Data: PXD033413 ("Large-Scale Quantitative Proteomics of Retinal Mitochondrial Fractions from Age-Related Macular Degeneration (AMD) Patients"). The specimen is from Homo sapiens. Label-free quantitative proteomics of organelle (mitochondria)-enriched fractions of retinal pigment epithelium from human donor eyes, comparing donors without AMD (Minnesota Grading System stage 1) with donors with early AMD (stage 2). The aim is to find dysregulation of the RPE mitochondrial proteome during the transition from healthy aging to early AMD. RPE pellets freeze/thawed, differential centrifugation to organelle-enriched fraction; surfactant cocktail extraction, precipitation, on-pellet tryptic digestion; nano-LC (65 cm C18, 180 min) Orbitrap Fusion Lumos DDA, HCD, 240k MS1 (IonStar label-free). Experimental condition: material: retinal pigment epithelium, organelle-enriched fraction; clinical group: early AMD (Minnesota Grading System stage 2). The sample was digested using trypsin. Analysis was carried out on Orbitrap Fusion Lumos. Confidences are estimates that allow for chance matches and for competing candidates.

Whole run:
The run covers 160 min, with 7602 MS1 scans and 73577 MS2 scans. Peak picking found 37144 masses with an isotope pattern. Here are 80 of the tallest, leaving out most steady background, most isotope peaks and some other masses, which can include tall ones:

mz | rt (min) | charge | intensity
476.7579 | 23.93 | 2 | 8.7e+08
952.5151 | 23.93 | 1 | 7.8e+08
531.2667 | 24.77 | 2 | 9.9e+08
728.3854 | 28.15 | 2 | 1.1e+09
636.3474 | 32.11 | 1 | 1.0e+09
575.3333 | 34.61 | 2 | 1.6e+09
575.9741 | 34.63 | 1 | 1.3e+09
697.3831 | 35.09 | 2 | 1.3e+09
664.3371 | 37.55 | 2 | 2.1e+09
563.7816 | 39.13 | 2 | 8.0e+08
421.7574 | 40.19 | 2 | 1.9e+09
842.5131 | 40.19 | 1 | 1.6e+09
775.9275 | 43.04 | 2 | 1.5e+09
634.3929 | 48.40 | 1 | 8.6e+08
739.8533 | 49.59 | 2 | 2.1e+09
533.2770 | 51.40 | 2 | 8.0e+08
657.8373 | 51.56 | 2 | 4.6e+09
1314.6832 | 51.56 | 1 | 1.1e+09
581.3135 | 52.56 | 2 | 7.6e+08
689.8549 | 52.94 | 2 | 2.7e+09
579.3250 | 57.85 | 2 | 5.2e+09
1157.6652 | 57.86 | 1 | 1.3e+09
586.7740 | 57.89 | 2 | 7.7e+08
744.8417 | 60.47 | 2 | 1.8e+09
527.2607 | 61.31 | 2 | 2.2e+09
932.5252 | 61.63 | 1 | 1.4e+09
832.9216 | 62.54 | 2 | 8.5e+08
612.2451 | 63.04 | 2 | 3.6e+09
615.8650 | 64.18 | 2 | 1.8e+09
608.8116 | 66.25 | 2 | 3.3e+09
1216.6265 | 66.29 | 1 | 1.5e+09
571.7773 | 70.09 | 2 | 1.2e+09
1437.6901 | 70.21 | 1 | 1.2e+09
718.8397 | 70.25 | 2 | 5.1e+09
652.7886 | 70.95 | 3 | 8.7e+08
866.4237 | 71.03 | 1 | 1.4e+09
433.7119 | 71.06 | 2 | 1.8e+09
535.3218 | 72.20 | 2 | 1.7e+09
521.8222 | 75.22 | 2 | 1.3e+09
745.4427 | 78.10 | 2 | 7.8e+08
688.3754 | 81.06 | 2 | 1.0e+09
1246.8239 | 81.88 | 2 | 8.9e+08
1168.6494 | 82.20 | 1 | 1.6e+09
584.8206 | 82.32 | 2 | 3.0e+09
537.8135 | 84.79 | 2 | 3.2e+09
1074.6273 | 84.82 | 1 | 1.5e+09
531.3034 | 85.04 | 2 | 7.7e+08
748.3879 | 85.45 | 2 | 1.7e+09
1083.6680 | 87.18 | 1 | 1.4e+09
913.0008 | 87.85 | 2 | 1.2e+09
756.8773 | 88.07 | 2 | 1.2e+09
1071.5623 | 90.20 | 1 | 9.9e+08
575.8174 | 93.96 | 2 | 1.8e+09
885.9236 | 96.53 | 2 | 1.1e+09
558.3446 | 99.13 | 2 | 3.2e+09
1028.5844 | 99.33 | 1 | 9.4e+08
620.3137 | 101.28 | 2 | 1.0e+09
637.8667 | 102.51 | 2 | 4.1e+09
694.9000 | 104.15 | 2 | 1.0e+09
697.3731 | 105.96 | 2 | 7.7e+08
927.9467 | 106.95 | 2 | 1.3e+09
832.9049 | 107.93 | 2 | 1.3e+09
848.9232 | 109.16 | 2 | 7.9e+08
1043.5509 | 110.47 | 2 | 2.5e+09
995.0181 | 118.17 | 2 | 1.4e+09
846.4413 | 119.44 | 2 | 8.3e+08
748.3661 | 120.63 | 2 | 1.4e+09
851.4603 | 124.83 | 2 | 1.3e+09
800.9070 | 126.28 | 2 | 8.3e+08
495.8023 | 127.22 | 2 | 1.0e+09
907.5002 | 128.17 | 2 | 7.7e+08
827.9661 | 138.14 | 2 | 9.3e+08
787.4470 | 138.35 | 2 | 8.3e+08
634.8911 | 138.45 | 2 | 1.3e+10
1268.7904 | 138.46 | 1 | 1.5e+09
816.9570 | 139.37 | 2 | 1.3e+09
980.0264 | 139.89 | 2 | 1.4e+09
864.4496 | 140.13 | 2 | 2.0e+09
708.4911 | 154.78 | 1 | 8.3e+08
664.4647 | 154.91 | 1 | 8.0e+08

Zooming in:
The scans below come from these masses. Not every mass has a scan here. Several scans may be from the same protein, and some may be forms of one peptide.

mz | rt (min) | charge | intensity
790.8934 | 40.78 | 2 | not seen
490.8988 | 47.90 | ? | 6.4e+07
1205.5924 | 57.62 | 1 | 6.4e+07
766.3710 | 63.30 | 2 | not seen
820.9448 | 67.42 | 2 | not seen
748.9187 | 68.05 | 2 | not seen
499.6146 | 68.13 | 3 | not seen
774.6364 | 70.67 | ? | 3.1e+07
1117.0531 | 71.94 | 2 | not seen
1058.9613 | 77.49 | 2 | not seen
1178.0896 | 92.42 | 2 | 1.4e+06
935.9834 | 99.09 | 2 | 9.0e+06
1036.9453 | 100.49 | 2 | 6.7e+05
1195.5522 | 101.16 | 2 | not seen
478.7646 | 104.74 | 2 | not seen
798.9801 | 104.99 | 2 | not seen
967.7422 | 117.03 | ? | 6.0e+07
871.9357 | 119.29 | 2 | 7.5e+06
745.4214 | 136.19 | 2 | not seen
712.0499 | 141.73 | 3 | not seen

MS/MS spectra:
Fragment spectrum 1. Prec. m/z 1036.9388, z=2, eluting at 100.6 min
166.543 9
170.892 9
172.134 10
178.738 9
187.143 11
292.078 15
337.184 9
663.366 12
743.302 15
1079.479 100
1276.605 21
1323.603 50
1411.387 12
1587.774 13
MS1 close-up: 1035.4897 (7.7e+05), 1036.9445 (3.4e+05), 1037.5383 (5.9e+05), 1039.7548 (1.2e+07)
Candidate sequences:
- MC[+57.0215]TEDLPFPPAASC[+57.0215]DSFK, tentative, 60%
Annotation:
292.08 b2
743.30 y6
1079.48 y10
1323.60 y12

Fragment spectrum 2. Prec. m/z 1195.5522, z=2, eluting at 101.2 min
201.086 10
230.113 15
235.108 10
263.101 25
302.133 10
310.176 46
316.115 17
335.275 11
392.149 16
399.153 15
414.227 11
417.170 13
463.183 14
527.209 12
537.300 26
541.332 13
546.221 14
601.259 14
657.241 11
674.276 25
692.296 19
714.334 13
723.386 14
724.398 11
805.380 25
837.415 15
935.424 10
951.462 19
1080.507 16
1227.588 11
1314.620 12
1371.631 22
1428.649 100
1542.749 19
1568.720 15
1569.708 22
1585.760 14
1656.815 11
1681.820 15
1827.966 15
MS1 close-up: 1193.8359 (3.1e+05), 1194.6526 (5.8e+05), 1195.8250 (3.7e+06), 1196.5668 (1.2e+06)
Candidate sequences:
- FDEATQLRGGSFEN[+0.9840]NWNIYK, tentative, 55%
- FDEATQ[+0.9840]LRGGSFENNWNIYK, doubtful, 15%
- FDEATQLRGGSFENN[+0.9840]WNIYK, doubtful, 15%
Annotation (best match):
201.09 internal EA
230.11 internal TQ
235.11 a2
263.10 b2
302.13 internal EAT
310.18 y2
316.12 internal DEA
392.15 b3
463.18 b4
537.30 y4
546.22 b5-H2O
674.28 b6-H2O
692.30 b6
723.39 y5
805.38 b7
837.42 y6
935.42 y7-NH3
1568.72 y13-NH3
1585.76 y13
1681.82 y14-NH3

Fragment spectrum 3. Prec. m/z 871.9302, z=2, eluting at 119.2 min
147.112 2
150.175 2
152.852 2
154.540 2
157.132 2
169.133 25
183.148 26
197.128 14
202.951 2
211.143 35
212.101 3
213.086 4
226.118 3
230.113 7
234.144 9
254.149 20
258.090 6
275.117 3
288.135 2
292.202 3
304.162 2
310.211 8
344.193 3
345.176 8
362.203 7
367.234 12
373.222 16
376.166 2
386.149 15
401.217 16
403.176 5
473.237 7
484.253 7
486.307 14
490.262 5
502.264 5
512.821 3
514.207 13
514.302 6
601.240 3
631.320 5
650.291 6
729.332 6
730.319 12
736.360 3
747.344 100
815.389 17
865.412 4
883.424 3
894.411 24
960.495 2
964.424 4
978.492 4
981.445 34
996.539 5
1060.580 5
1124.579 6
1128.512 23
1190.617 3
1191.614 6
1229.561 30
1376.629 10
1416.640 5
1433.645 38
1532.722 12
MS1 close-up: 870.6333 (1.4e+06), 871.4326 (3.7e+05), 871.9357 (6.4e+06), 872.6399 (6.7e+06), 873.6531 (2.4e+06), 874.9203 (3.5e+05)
Candidate sequences:
- LPVGFTFSFPC[+57.0215]QQSK, confident, 99%
Annotation:
147.11 y1
169.13 internal PV-CO
183.15 a2
197.13 internal PV
211.14 b2
234.14 y2
254.15 internal PVG
258.09 internal PC[+57.0215]
292.20 b3-H2O
304.16 internal VGF
310.21 b3
344.19 y3-H2O
345.18 y3-NH3
362.20 y3
367.23 b4
386.15 internal PC[+57.0215]Q
401.22 internal PVGF
473.24 y4-NH3
486.31 a5
490.26 y4
502.26 internal PVGFT
514.21 internal PC[+57.0215]QQ
514.30 b5
601.24 internal PC[+57.0215]QQS
650.29 y5
729.33 y6-H2O
730.32 y6-NH3
747.34 y6
815.39 y14(2+)
894.41 y7
964.42 y8-NH3
981.45 y8
1128.51 y9
1229.56 y10
1376.63 y11
1433.65 y12
1532.72 y13

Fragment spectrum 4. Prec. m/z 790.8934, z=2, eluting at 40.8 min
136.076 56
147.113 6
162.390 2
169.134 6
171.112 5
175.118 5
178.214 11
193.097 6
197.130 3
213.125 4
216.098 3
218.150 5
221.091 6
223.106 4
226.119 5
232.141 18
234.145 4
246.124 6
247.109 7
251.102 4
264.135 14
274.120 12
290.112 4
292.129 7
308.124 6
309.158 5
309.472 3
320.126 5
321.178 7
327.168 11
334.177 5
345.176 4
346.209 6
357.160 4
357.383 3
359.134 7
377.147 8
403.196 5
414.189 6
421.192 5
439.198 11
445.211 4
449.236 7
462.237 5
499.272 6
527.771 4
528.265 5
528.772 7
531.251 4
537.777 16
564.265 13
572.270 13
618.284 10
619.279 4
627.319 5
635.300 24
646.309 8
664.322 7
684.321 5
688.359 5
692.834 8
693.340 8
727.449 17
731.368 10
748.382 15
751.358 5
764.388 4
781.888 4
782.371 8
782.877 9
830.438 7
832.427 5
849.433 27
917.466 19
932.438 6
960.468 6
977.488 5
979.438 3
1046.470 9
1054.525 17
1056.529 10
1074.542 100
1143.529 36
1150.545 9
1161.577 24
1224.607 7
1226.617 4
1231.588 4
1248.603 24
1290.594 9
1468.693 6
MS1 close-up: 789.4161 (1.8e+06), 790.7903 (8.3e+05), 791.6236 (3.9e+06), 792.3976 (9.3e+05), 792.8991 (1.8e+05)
Candidate sequences:
- PVC[+57.0215]GLHSVISPSDGR, confident, 99%
Annotation:
169.13 a2
175.12 y1
197.13 b2
232.14 y2
357.16 b3
527.77 y10(2+)
531.25 y5
618.28 y6
646.31 b6-H2O
664.32 b6
684.32 y13-NH3(2+)
692.83 y13(2+)
693.34 y13(2+) M+1
731.37 y7
751.36 b7
781.89 precursor-H2O(2+)
782.37 precursor-NH3(2+)
782.88 precursor-NH3(2+) M+1
830.44 y8
917.47 y9
1054.53 y10

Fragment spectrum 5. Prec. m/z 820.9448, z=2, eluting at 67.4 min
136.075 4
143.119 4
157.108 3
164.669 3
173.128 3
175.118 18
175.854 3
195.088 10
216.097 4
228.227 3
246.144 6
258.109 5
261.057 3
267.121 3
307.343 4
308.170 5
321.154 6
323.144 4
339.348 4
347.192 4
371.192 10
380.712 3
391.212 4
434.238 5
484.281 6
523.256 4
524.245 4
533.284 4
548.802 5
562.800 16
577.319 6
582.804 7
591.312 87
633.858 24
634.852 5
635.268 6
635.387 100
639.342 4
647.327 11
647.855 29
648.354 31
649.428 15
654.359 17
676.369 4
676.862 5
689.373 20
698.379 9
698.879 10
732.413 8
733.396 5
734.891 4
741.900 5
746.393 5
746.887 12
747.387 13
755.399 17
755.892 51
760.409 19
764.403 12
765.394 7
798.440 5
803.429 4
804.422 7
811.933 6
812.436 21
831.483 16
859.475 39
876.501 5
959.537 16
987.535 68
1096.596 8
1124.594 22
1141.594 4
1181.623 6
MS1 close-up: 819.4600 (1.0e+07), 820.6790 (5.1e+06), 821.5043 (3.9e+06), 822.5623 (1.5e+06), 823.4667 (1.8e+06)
Candidate sequences:
- RAAAYNLVQHGITNL, confident, 99%
Annotation:
136.08 imm Y
195.09 internal HG
216.10 internal TN
246.14 y2
308.17 internal HGI
323.14 internal QHG
347.19 y3
380.71 b7(2+)
533.28 b5
562.80 b10(2+)
582.80 b11-NH3(2+)
591.31 b11(2+)
639.34 b12-NH3(2+)
647.33 b6
647.86 b12(2+)
648.35 b12(2+) M+1
654.36 y6
689.37 b13-H2O(2+)
698.38 b13(2+)
698.88 b13(2+) M+1
732.41 a7
746.39 b14-H2O(2+)
746.89 b14-NH3(2+)
747.39 b14-NH3(2+) M+1
755.40 b14(2+)
760.41 b7
764.40 y7-H2O
765.39 y7-NH3
811.93 precursor-H2O(2+)
812.44 precursor-NH3(2+)
831.48 a8
859.48 b8
959.54 a9
987.54 b9
1096.60 a10
1124.59 b10
1181.62 b11

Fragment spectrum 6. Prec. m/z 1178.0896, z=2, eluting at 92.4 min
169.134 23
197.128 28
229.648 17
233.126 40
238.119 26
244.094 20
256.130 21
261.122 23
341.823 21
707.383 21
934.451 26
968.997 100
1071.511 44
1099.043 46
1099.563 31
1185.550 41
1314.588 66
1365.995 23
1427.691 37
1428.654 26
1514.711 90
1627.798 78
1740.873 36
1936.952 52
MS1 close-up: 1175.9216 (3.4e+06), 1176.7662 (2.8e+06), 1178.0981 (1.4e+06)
Candidate sequences:
- ASPYPVILSLENHC[+57.0215]TLEQQR, confident, 99%
Annotation:
169.13 internal PV-CO
197.13 internal PV
238.12 b3-H2O
244.09 internal EN
256.13 b3
934.45 y7
969.00 y16(2+)
1071.51 y8
1099.04 y18(2+)
1185.55 y9
1314.59 y10
1427.69 y11
1514.71 y12
1627.80 y13
1740.87 y14

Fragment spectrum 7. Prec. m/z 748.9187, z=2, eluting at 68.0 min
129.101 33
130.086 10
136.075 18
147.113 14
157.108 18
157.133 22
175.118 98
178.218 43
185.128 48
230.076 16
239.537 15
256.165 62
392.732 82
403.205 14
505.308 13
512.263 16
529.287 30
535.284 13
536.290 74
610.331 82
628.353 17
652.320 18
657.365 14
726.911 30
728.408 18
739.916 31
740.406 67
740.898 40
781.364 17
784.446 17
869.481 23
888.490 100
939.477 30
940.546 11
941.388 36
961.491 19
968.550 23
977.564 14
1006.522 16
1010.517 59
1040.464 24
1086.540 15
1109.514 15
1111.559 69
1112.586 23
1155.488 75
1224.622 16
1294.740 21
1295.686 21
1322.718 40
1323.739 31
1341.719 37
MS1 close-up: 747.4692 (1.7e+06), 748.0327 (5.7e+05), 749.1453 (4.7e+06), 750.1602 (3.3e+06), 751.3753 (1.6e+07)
Candidate sequences:
- LAALTAGDRVPWAR, fairly confident, 90%
Annotation:
157.11 y1-H2O
157.13 a2
175.12 y1
185.13 b2
256.17 b3
512.26 y4-NH3
529.29 y4
628.35 y5
739.92 precursor-H2O(2+)
740.41 precursor-NH3(2+)
869.48 b9
939.48 y8-NH3
968.55 b10
1010.52 y9-NH3
1111.56 y10-NH3
1295.69 y12-NH3
1322.72 b13

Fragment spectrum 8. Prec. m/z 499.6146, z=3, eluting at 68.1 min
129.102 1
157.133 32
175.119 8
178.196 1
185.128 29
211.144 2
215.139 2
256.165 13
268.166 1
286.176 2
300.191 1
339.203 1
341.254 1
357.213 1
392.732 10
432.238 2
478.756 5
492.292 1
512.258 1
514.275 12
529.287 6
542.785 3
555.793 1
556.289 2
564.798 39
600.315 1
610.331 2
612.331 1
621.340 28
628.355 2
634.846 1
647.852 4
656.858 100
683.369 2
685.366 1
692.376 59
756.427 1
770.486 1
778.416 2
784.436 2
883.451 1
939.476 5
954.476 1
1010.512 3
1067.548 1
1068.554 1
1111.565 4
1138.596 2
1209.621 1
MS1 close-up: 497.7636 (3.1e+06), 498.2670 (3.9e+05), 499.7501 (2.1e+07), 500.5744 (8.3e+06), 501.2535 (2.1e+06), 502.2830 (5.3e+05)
Same neutral mass as scan 7, at another charge and at about the same time. Shared peaks include scan 7's b2, b3, y1, y4 and y5.
Candidate sequences:
- LAALTAGDRVPWAR, confident, 99%
Annotation:
157.13 a2
175.12 y1
185.13 b2
215.14 internal LT
256.17 b3
268.17 internal ALT-H2O
286.18 internal ALT
357.21 internal AALT
392.73 y6(2+)
432.24 y3
478.76 y8(2+)
512.26 y4-NH3
514.28 y9(2+)
529.29 y4
555.79 y10-H2O(2+)
556.29 y10-NH3(2+)
564.80 y10(2+)
612.33 y11-H2O(2+)
621.34 y11(2+)
628.36 y5
647.85 y12-H2O(2+)
656.86 y12(2+)
683.37 y13-H2O(2+)
692.38 y13(2+)
939.48 y8-NH3
1010.51 y9-NH3
1111.57 y10-NH3

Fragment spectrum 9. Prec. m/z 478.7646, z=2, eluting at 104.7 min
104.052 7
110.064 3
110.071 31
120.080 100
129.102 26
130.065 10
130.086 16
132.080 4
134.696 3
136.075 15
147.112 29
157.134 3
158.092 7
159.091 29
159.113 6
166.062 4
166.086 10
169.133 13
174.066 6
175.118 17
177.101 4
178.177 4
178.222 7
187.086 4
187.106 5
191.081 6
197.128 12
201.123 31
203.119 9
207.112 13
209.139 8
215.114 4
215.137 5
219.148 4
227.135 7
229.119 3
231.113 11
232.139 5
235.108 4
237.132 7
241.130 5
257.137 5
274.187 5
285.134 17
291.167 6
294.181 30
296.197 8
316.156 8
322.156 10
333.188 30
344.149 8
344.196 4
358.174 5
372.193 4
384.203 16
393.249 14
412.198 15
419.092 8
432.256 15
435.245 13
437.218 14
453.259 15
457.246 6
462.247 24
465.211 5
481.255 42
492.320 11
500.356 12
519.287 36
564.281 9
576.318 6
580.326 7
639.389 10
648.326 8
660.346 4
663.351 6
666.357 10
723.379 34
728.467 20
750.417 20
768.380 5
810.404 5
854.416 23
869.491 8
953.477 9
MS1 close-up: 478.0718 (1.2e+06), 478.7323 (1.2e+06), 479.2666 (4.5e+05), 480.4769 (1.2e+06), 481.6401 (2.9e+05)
Candidate sequences:
- SFT[-18.0106]FVVFK, fairly confident, 85%
Annotation:
120.08 imm F
129.10 y1-H2O
130.09 y1-NH3
147.11 y1
207.11 a2
235.11 b2
294.18 y2
393.25 y3
435.25 y7(2+)
437.22 a4
465.21 b4
492.32 y4
564.28 b5
639.39 y5
663.35 b6
810.40 b7
869.49 y7

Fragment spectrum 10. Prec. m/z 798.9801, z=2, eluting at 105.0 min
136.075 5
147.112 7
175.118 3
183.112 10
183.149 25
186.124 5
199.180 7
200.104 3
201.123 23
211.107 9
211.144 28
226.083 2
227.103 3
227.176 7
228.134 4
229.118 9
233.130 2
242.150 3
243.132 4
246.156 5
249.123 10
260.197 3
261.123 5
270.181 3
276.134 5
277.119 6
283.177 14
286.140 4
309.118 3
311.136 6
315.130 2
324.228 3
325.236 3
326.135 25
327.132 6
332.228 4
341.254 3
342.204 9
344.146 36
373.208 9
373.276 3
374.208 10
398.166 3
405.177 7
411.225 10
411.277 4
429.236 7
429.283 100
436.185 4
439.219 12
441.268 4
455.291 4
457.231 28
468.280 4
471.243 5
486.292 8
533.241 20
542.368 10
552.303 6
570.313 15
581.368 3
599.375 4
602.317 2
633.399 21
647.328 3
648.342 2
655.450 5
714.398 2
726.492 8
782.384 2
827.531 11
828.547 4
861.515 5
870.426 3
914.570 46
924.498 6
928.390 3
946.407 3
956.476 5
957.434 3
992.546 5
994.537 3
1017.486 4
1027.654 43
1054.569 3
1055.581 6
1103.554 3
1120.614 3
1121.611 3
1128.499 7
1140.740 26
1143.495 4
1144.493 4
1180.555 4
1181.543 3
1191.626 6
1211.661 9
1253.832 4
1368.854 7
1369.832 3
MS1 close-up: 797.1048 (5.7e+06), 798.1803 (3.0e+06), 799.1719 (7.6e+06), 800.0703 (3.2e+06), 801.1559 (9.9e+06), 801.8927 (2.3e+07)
Candidate sequences:
- EVDILISTALIPGKK, confident, 99%
Annotation:
147.11 y1
183.15 internal IP-CO
186.12 internal GK
199.18 internal IL-CO
201.12 a2
211.11 b2-H2O
211.14 internal IP
227.18 internal IL
229.12 b2
283.18 internal PGK
324.23 internal LIP
326.14 b3-H2O
332.23 y3
342.20 internal DIL
344.15 b3
373.21 internal ISTA
429.24 a4
429.28 y4
439.22 b4-H2O
441.27 internal VDIL
455.29 internal DILI
457.23 b4
542.37 y5
552.30 b5-H2O
570.31 b5
655.45 y6
726.49 y7
827.53 y8
914.57 y9
924.50 b9-H2O
1027.65 y10
1055.58 b10
1140.74 y11
1253.83 y12
1368.85 y13

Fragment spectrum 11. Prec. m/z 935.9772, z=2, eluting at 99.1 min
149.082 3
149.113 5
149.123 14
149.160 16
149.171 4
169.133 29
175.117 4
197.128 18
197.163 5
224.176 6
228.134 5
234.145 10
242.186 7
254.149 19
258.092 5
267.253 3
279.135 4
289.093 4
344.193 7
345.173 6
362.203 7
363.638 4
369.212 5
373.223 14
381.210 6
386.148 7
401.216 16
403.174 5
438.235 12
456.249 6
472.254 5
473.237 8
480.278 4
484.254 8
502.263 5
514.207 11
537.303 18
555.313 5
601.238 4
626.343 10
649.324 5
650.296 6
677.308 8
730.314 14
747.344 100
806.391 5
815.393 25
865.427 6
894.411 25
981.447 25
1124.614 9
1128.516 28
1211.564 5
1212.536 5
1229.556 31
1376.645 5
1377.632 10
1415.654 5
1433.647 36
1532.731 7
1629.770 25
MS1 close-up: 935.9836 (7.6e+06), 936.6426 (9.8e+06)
Relative to scan 3, this peptide measures about 128.09 Da heavier. Shared peaks include scan 3's y7, y8, y9, y10, y11, y12, y13 and y14(2+).
Candidate sequences:
- KLPVGFTFSFPC[+57.0215]QQSK, confident, 99%
Annotation:
169.13 internal PV-CO
197.13 internal PV
224.18 b2-H2O
234.15 y2
242.19 b2
254.15 internal PVG
258.09 internal PC[+57.0215]
289.09 internal C[+57.0215]Q
344.19 y3-H2O
345.17 y3-NH3
362.20 y3
386.15 internal PC[+57.0215]Q
401.22 internal PVGF
472.25 y4-H2O
473.24 y4-NH3
480.28 b9-H2O(2+)
502.26 internal PVGFT
514.21 internal PC[+57.0215]QQ
601.24 internal PC[+57.0215]QQS
650.30 y5
730.31 y6-NH3
747.34 y6
806.39 y14-H2O(2+)
815.39 y14(2+)
894.41 y7
981.45 y8
1124.61 b10
1128.52 y9
1211.56 y10-H2O
1212.54 y10-NH3
1229.56 y10
1376.65 y11
1415.65 y12-H2O
1433.65 y12
1532.73 y13
1629.77 y14

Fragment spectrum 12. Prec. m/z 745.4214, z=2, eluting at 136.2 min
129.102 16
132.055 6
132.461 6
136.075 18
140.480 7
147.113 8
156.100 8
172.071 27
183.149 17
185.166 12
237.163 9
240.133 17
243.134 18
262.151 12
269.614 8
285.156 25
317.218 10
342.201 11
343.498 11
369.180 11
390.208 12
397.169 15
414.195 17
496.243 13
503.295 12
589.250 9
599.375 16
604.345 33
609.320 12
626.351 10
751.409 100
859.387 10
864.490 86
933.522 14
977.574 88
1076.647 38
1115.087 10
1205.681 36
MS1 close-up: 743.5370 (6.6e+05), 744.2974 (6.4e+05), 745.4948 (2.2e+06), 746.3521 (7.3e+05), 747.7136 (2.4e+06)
Candidate sequences:
- GNLEVLLFTIQSR, confident, 99%
Annotation:
172.07 b2
243.13 internal LE
262.15 y2
285.16 b3
342.20 internal LEV
390.21 y3
397.17 b4-NH3
414.20 b4
496.24 b5-NH3
503.30 y4
604.35 y5
609.32 b6-NH3
626.35 b6
751.41 y6
864.49 y7
977.57 y8
1076.65 y9
1205.68 y10

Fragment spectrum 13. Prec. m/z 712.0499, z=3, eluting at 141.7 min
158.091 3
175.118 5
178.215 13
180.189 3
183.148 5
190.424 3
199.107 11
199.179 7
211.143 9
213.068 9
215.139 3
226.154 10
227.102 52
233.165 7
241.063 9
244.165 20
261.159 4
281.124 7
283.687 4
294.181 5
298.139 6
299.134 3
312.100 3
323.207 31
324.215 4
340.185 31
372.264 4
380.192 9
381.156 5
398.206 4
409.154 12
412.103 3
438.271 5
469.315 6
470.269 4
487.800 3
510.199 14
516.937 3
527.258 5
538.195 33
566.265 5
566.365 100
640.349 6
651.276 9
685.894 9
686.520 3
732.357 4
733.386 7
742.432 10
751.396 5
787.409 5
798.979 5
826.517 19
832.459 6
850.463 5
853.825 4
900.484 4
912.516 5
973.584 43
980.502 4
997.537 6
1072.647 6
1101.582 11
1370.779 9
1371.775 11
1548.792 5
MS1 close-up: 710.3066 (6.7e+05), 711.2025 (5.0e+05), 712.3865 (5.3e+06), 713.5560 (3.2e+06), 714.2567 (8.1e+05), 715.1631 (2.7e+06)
Candidate sequences:
- C[+39.9949]PAPELLGGPSVFLFPPKPK, leaning, 75%
Annotation:
199.11 internal PE-CO
213.07 a2
226.15 y2-H2O
227.10 internal PE
233.17 internal FL-CO
241.06 b2
244.17 y2
261.16 internal FL
283.69 y5(2+)
298.14 internal APE
299.13 internal GGPS
312.10 b3
323.21 internal PPK
340.19 internal PEL
372.26 y3
381.16 a4
409.15 b4
469.32 y4
510.20 a5
538.20 b5
566.37 y5
651.28 b6
685.89 y13(2+)
742.43 y14(2+)
798.98 y15(2+)
826.52 y7
973.58 y8
1072.65 y9
1370.78 y13
1371.78 y13 M+1

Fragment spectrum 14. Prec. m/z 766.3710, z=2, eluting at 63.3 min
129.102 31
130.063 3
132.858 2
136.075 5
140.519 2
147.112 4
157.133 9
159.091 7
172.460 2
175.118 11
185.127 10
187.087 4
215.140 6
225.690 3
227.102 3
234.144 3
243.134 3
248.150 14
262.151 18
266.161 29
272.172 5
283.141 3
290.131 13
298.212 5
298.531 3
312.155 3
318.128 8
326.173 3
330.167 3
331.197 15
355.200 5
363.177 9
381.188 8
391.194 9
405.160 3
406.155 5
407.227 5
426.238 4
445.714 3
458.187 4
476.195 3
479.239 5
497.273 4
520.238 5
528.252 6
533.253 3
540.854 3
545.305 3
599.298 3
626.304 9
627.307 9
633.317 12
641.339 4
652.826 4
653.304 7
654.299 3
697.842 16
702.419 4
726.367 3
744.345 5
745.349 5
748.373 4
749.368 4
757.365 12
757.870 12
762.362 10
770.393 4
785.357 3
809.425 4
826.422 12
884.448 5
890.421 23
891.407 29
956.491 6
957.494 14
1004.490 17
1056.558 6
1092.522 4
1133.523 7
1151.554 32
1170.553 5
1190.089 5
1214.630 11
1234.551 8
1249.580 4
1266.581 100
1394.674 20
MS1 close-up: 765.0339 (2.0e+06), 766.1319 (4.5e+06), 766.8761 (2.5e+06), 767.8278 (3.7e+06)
Candidate sequences:
- HKDFLEELEESR, confident, 99%
Annotation:
175.12 y1
215.14 internal LE-CO
243.13 internal LE
248.15 b2-H2O
262.15 y2
266.16 b2
363.18 b3-H2O
381.19 b3
391.19 y3
520.24 y4
528.25 b4
633.32 y5
641.34 b5
697.84 y11(2+)
744.35 y6-H2O
757.37 precursor-H2O(2+)
757.87 precursor-H2O(2+) M+1
762.36 y6
891.41 y7
1004.49 y8
1151.55 y9
1266.58 y10
1394.67 y11
Looks chimeric with: MWSAVFGGGAHVPSK [z=2] - y1 147.11, y2 234.14, b2 318.13, y3 331.20, b3 405.16, b4 476.20, y9 809.43, y10 956.49

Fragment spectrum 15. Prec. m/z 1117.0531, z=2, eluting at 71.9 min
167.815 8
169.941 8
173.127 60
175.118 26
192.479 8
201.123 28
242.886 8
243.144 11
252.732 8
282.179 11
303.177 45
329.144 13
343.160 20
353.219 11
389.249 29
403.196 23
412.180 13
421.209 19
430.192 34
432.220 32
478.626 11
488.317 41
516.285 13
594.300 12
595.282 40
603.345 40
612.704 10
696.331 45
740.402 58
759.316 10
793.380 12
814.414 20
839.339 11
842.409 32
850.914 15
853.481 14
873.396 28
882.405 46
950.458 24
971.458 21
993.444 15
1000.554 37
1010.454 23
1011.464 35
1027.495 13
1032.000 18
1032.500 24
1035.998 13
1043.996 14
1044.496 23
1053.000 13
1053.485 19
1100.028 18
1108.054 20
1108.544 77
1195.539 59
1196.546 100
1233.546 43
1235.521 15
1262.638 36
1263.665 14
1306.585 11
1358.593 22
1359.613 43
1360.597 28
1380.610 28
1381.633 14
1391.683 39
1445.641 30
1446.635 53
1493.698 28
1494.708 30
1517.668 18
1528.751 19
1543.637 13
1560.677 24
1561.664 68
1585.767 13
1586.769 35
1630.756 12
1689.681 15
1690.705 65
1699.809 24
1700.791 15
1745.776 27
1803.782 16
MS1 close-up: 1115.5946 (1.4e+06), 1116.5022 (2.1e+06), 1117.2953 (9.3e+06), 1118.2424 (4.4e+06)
Candidate sequences:
- VAYSLNGHEFDFIHDVNKK, confident, 99%
Annotation:
329.14 internal DVN
389.25 y3
403.20 b4-H2O
421.21 b4
488.32 y4
516.29 b5-H2O
603.35 y5
740.40 y6
793.38 y13(2+)
814.41 a8
842.41 b8
853.48 y7
873.40 b15(2+)
950.46 y16(2+)
971.46 b9
1000.55 y8
1032.00 y17(2+)
1032.50 y17(2+) M+1
1044.00 b18(2+)
1044.50 b18(2+) M+1
1108.05 precursor-H2O(2+)
1108.54 precursor-NH3(2+)
1233.55 b11
1262.64 y10
1380.61 b12
1391.68 y11
1493.70 b13
1494.71 b13 M+1
1528.75 y12
1585.77 y13
1630.76 b14
1699.81 y14
1745.78 b15
Looks chimeric with: TVNDLEDSYGQQWTYEQR [z=2] - y1 175.12, b2 201.12, y2 303.18, b4 430.19, y3 432.22, y4 595.28, y5 696.33, y6 882.41, y9 1195.54, y11 1445.64

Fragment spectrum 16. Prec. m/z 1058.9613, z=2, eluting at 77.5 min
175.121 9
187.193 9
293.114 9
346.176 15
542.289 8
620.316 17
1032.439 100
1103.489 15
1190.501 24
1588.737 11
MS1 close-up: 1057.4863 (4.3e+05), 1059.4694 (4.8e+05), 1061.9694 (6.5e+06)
Candidate sequences:
- LSYVYDWSAPPSQC[+57.0215]C[+57.0215]QR, fairly confident, 90%
Annotation:
175.12 y1
346.18 b3-H2O
1032.44 y8
1103.49 y9
1190.50 y10

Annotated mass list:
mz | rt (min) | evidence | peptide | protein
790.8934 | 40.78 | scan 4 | PVC[+57.0215]GLHSVISPSDGR | PISD
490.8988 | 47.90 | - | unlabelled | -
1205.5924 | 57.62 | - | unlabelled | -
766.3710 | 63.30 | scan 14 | HKDFLEELEESR | SPTB
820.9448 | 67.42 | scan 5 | RAAAYNLVQHGITNL | PFKL
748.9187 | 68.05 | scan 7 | LAALTAGDRVPWAR | CPT1A
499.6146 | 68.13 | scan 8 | LAALTAGDRVPWAR | CPT1A
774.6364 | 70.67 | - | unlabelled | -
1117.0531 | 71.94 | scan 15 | VAYSLNGHEFDFIHDVNKK | MFGE8
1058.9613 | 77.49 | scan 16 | LSYVYDWSAPPSQC[+57.0215]C[+57.0215]QR | B3GALT6
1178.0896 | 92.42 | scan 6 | ASPYPVILSLENHC[+57.0215]TLEQQR | PLCD1
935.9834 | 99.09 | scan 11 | KLPVGFTFSFPC[+57.0215]QQSK | HK1
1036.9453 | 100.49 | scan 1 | MC[+57.0215]TEDLPFPPAASC[+57.0215]DSFK (uncertain) | PISD, if the peptide is right
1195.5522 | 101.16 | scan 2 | FDEATQLRGGSFEN[+0.9840]NWNIYK (uncertain) | PFKL
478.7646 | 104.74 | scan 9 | SFT[-18.0106]FVVFK | CPT1A
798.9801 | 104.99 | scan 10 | EVDILISTALIPGKK | NNT
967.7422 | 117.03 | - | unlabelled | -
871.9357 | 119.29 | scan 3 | LPVGFTFSFPC[+57.0215]QQSK | HK1
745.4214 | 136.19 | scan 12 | GNLEVLLFTIQSR | SPTB
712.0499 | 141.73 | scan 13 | C[+39.9949]PAPELLGGPSVFLFPPKPK (uncertain) | Immunoglobulin gamma-1 heavy chain (P0DOX5) (or a close relative), if the peptide is right

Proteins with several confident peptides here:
- Scans 2 and 5: 2 peptides of ATP-dependent 6-phosphofructokinase, liver type (PFKL, P17858). These scans cover residues 99-113 and 367-386 of its 780 residues.
- Scans 3 and 11: 2 peptides of Hexokinase-1 (HK1, P19367). These scans cover residues 147-162 of its 917 residues.
- Scans 7, 8 and 9: 2 peptides of Carnitine O-palmitoyltransferase 1, liver isoform (CPT1A, P50416). These scans cover residues 380-393 and 456-463 of its 773 residues.
- Scans 12 and 14: 2 peptides of Spectrin beta chain, erythrocytic (SPTB, P11277). These scans cover residues 360-372 and 785-796 of its 2137 residues.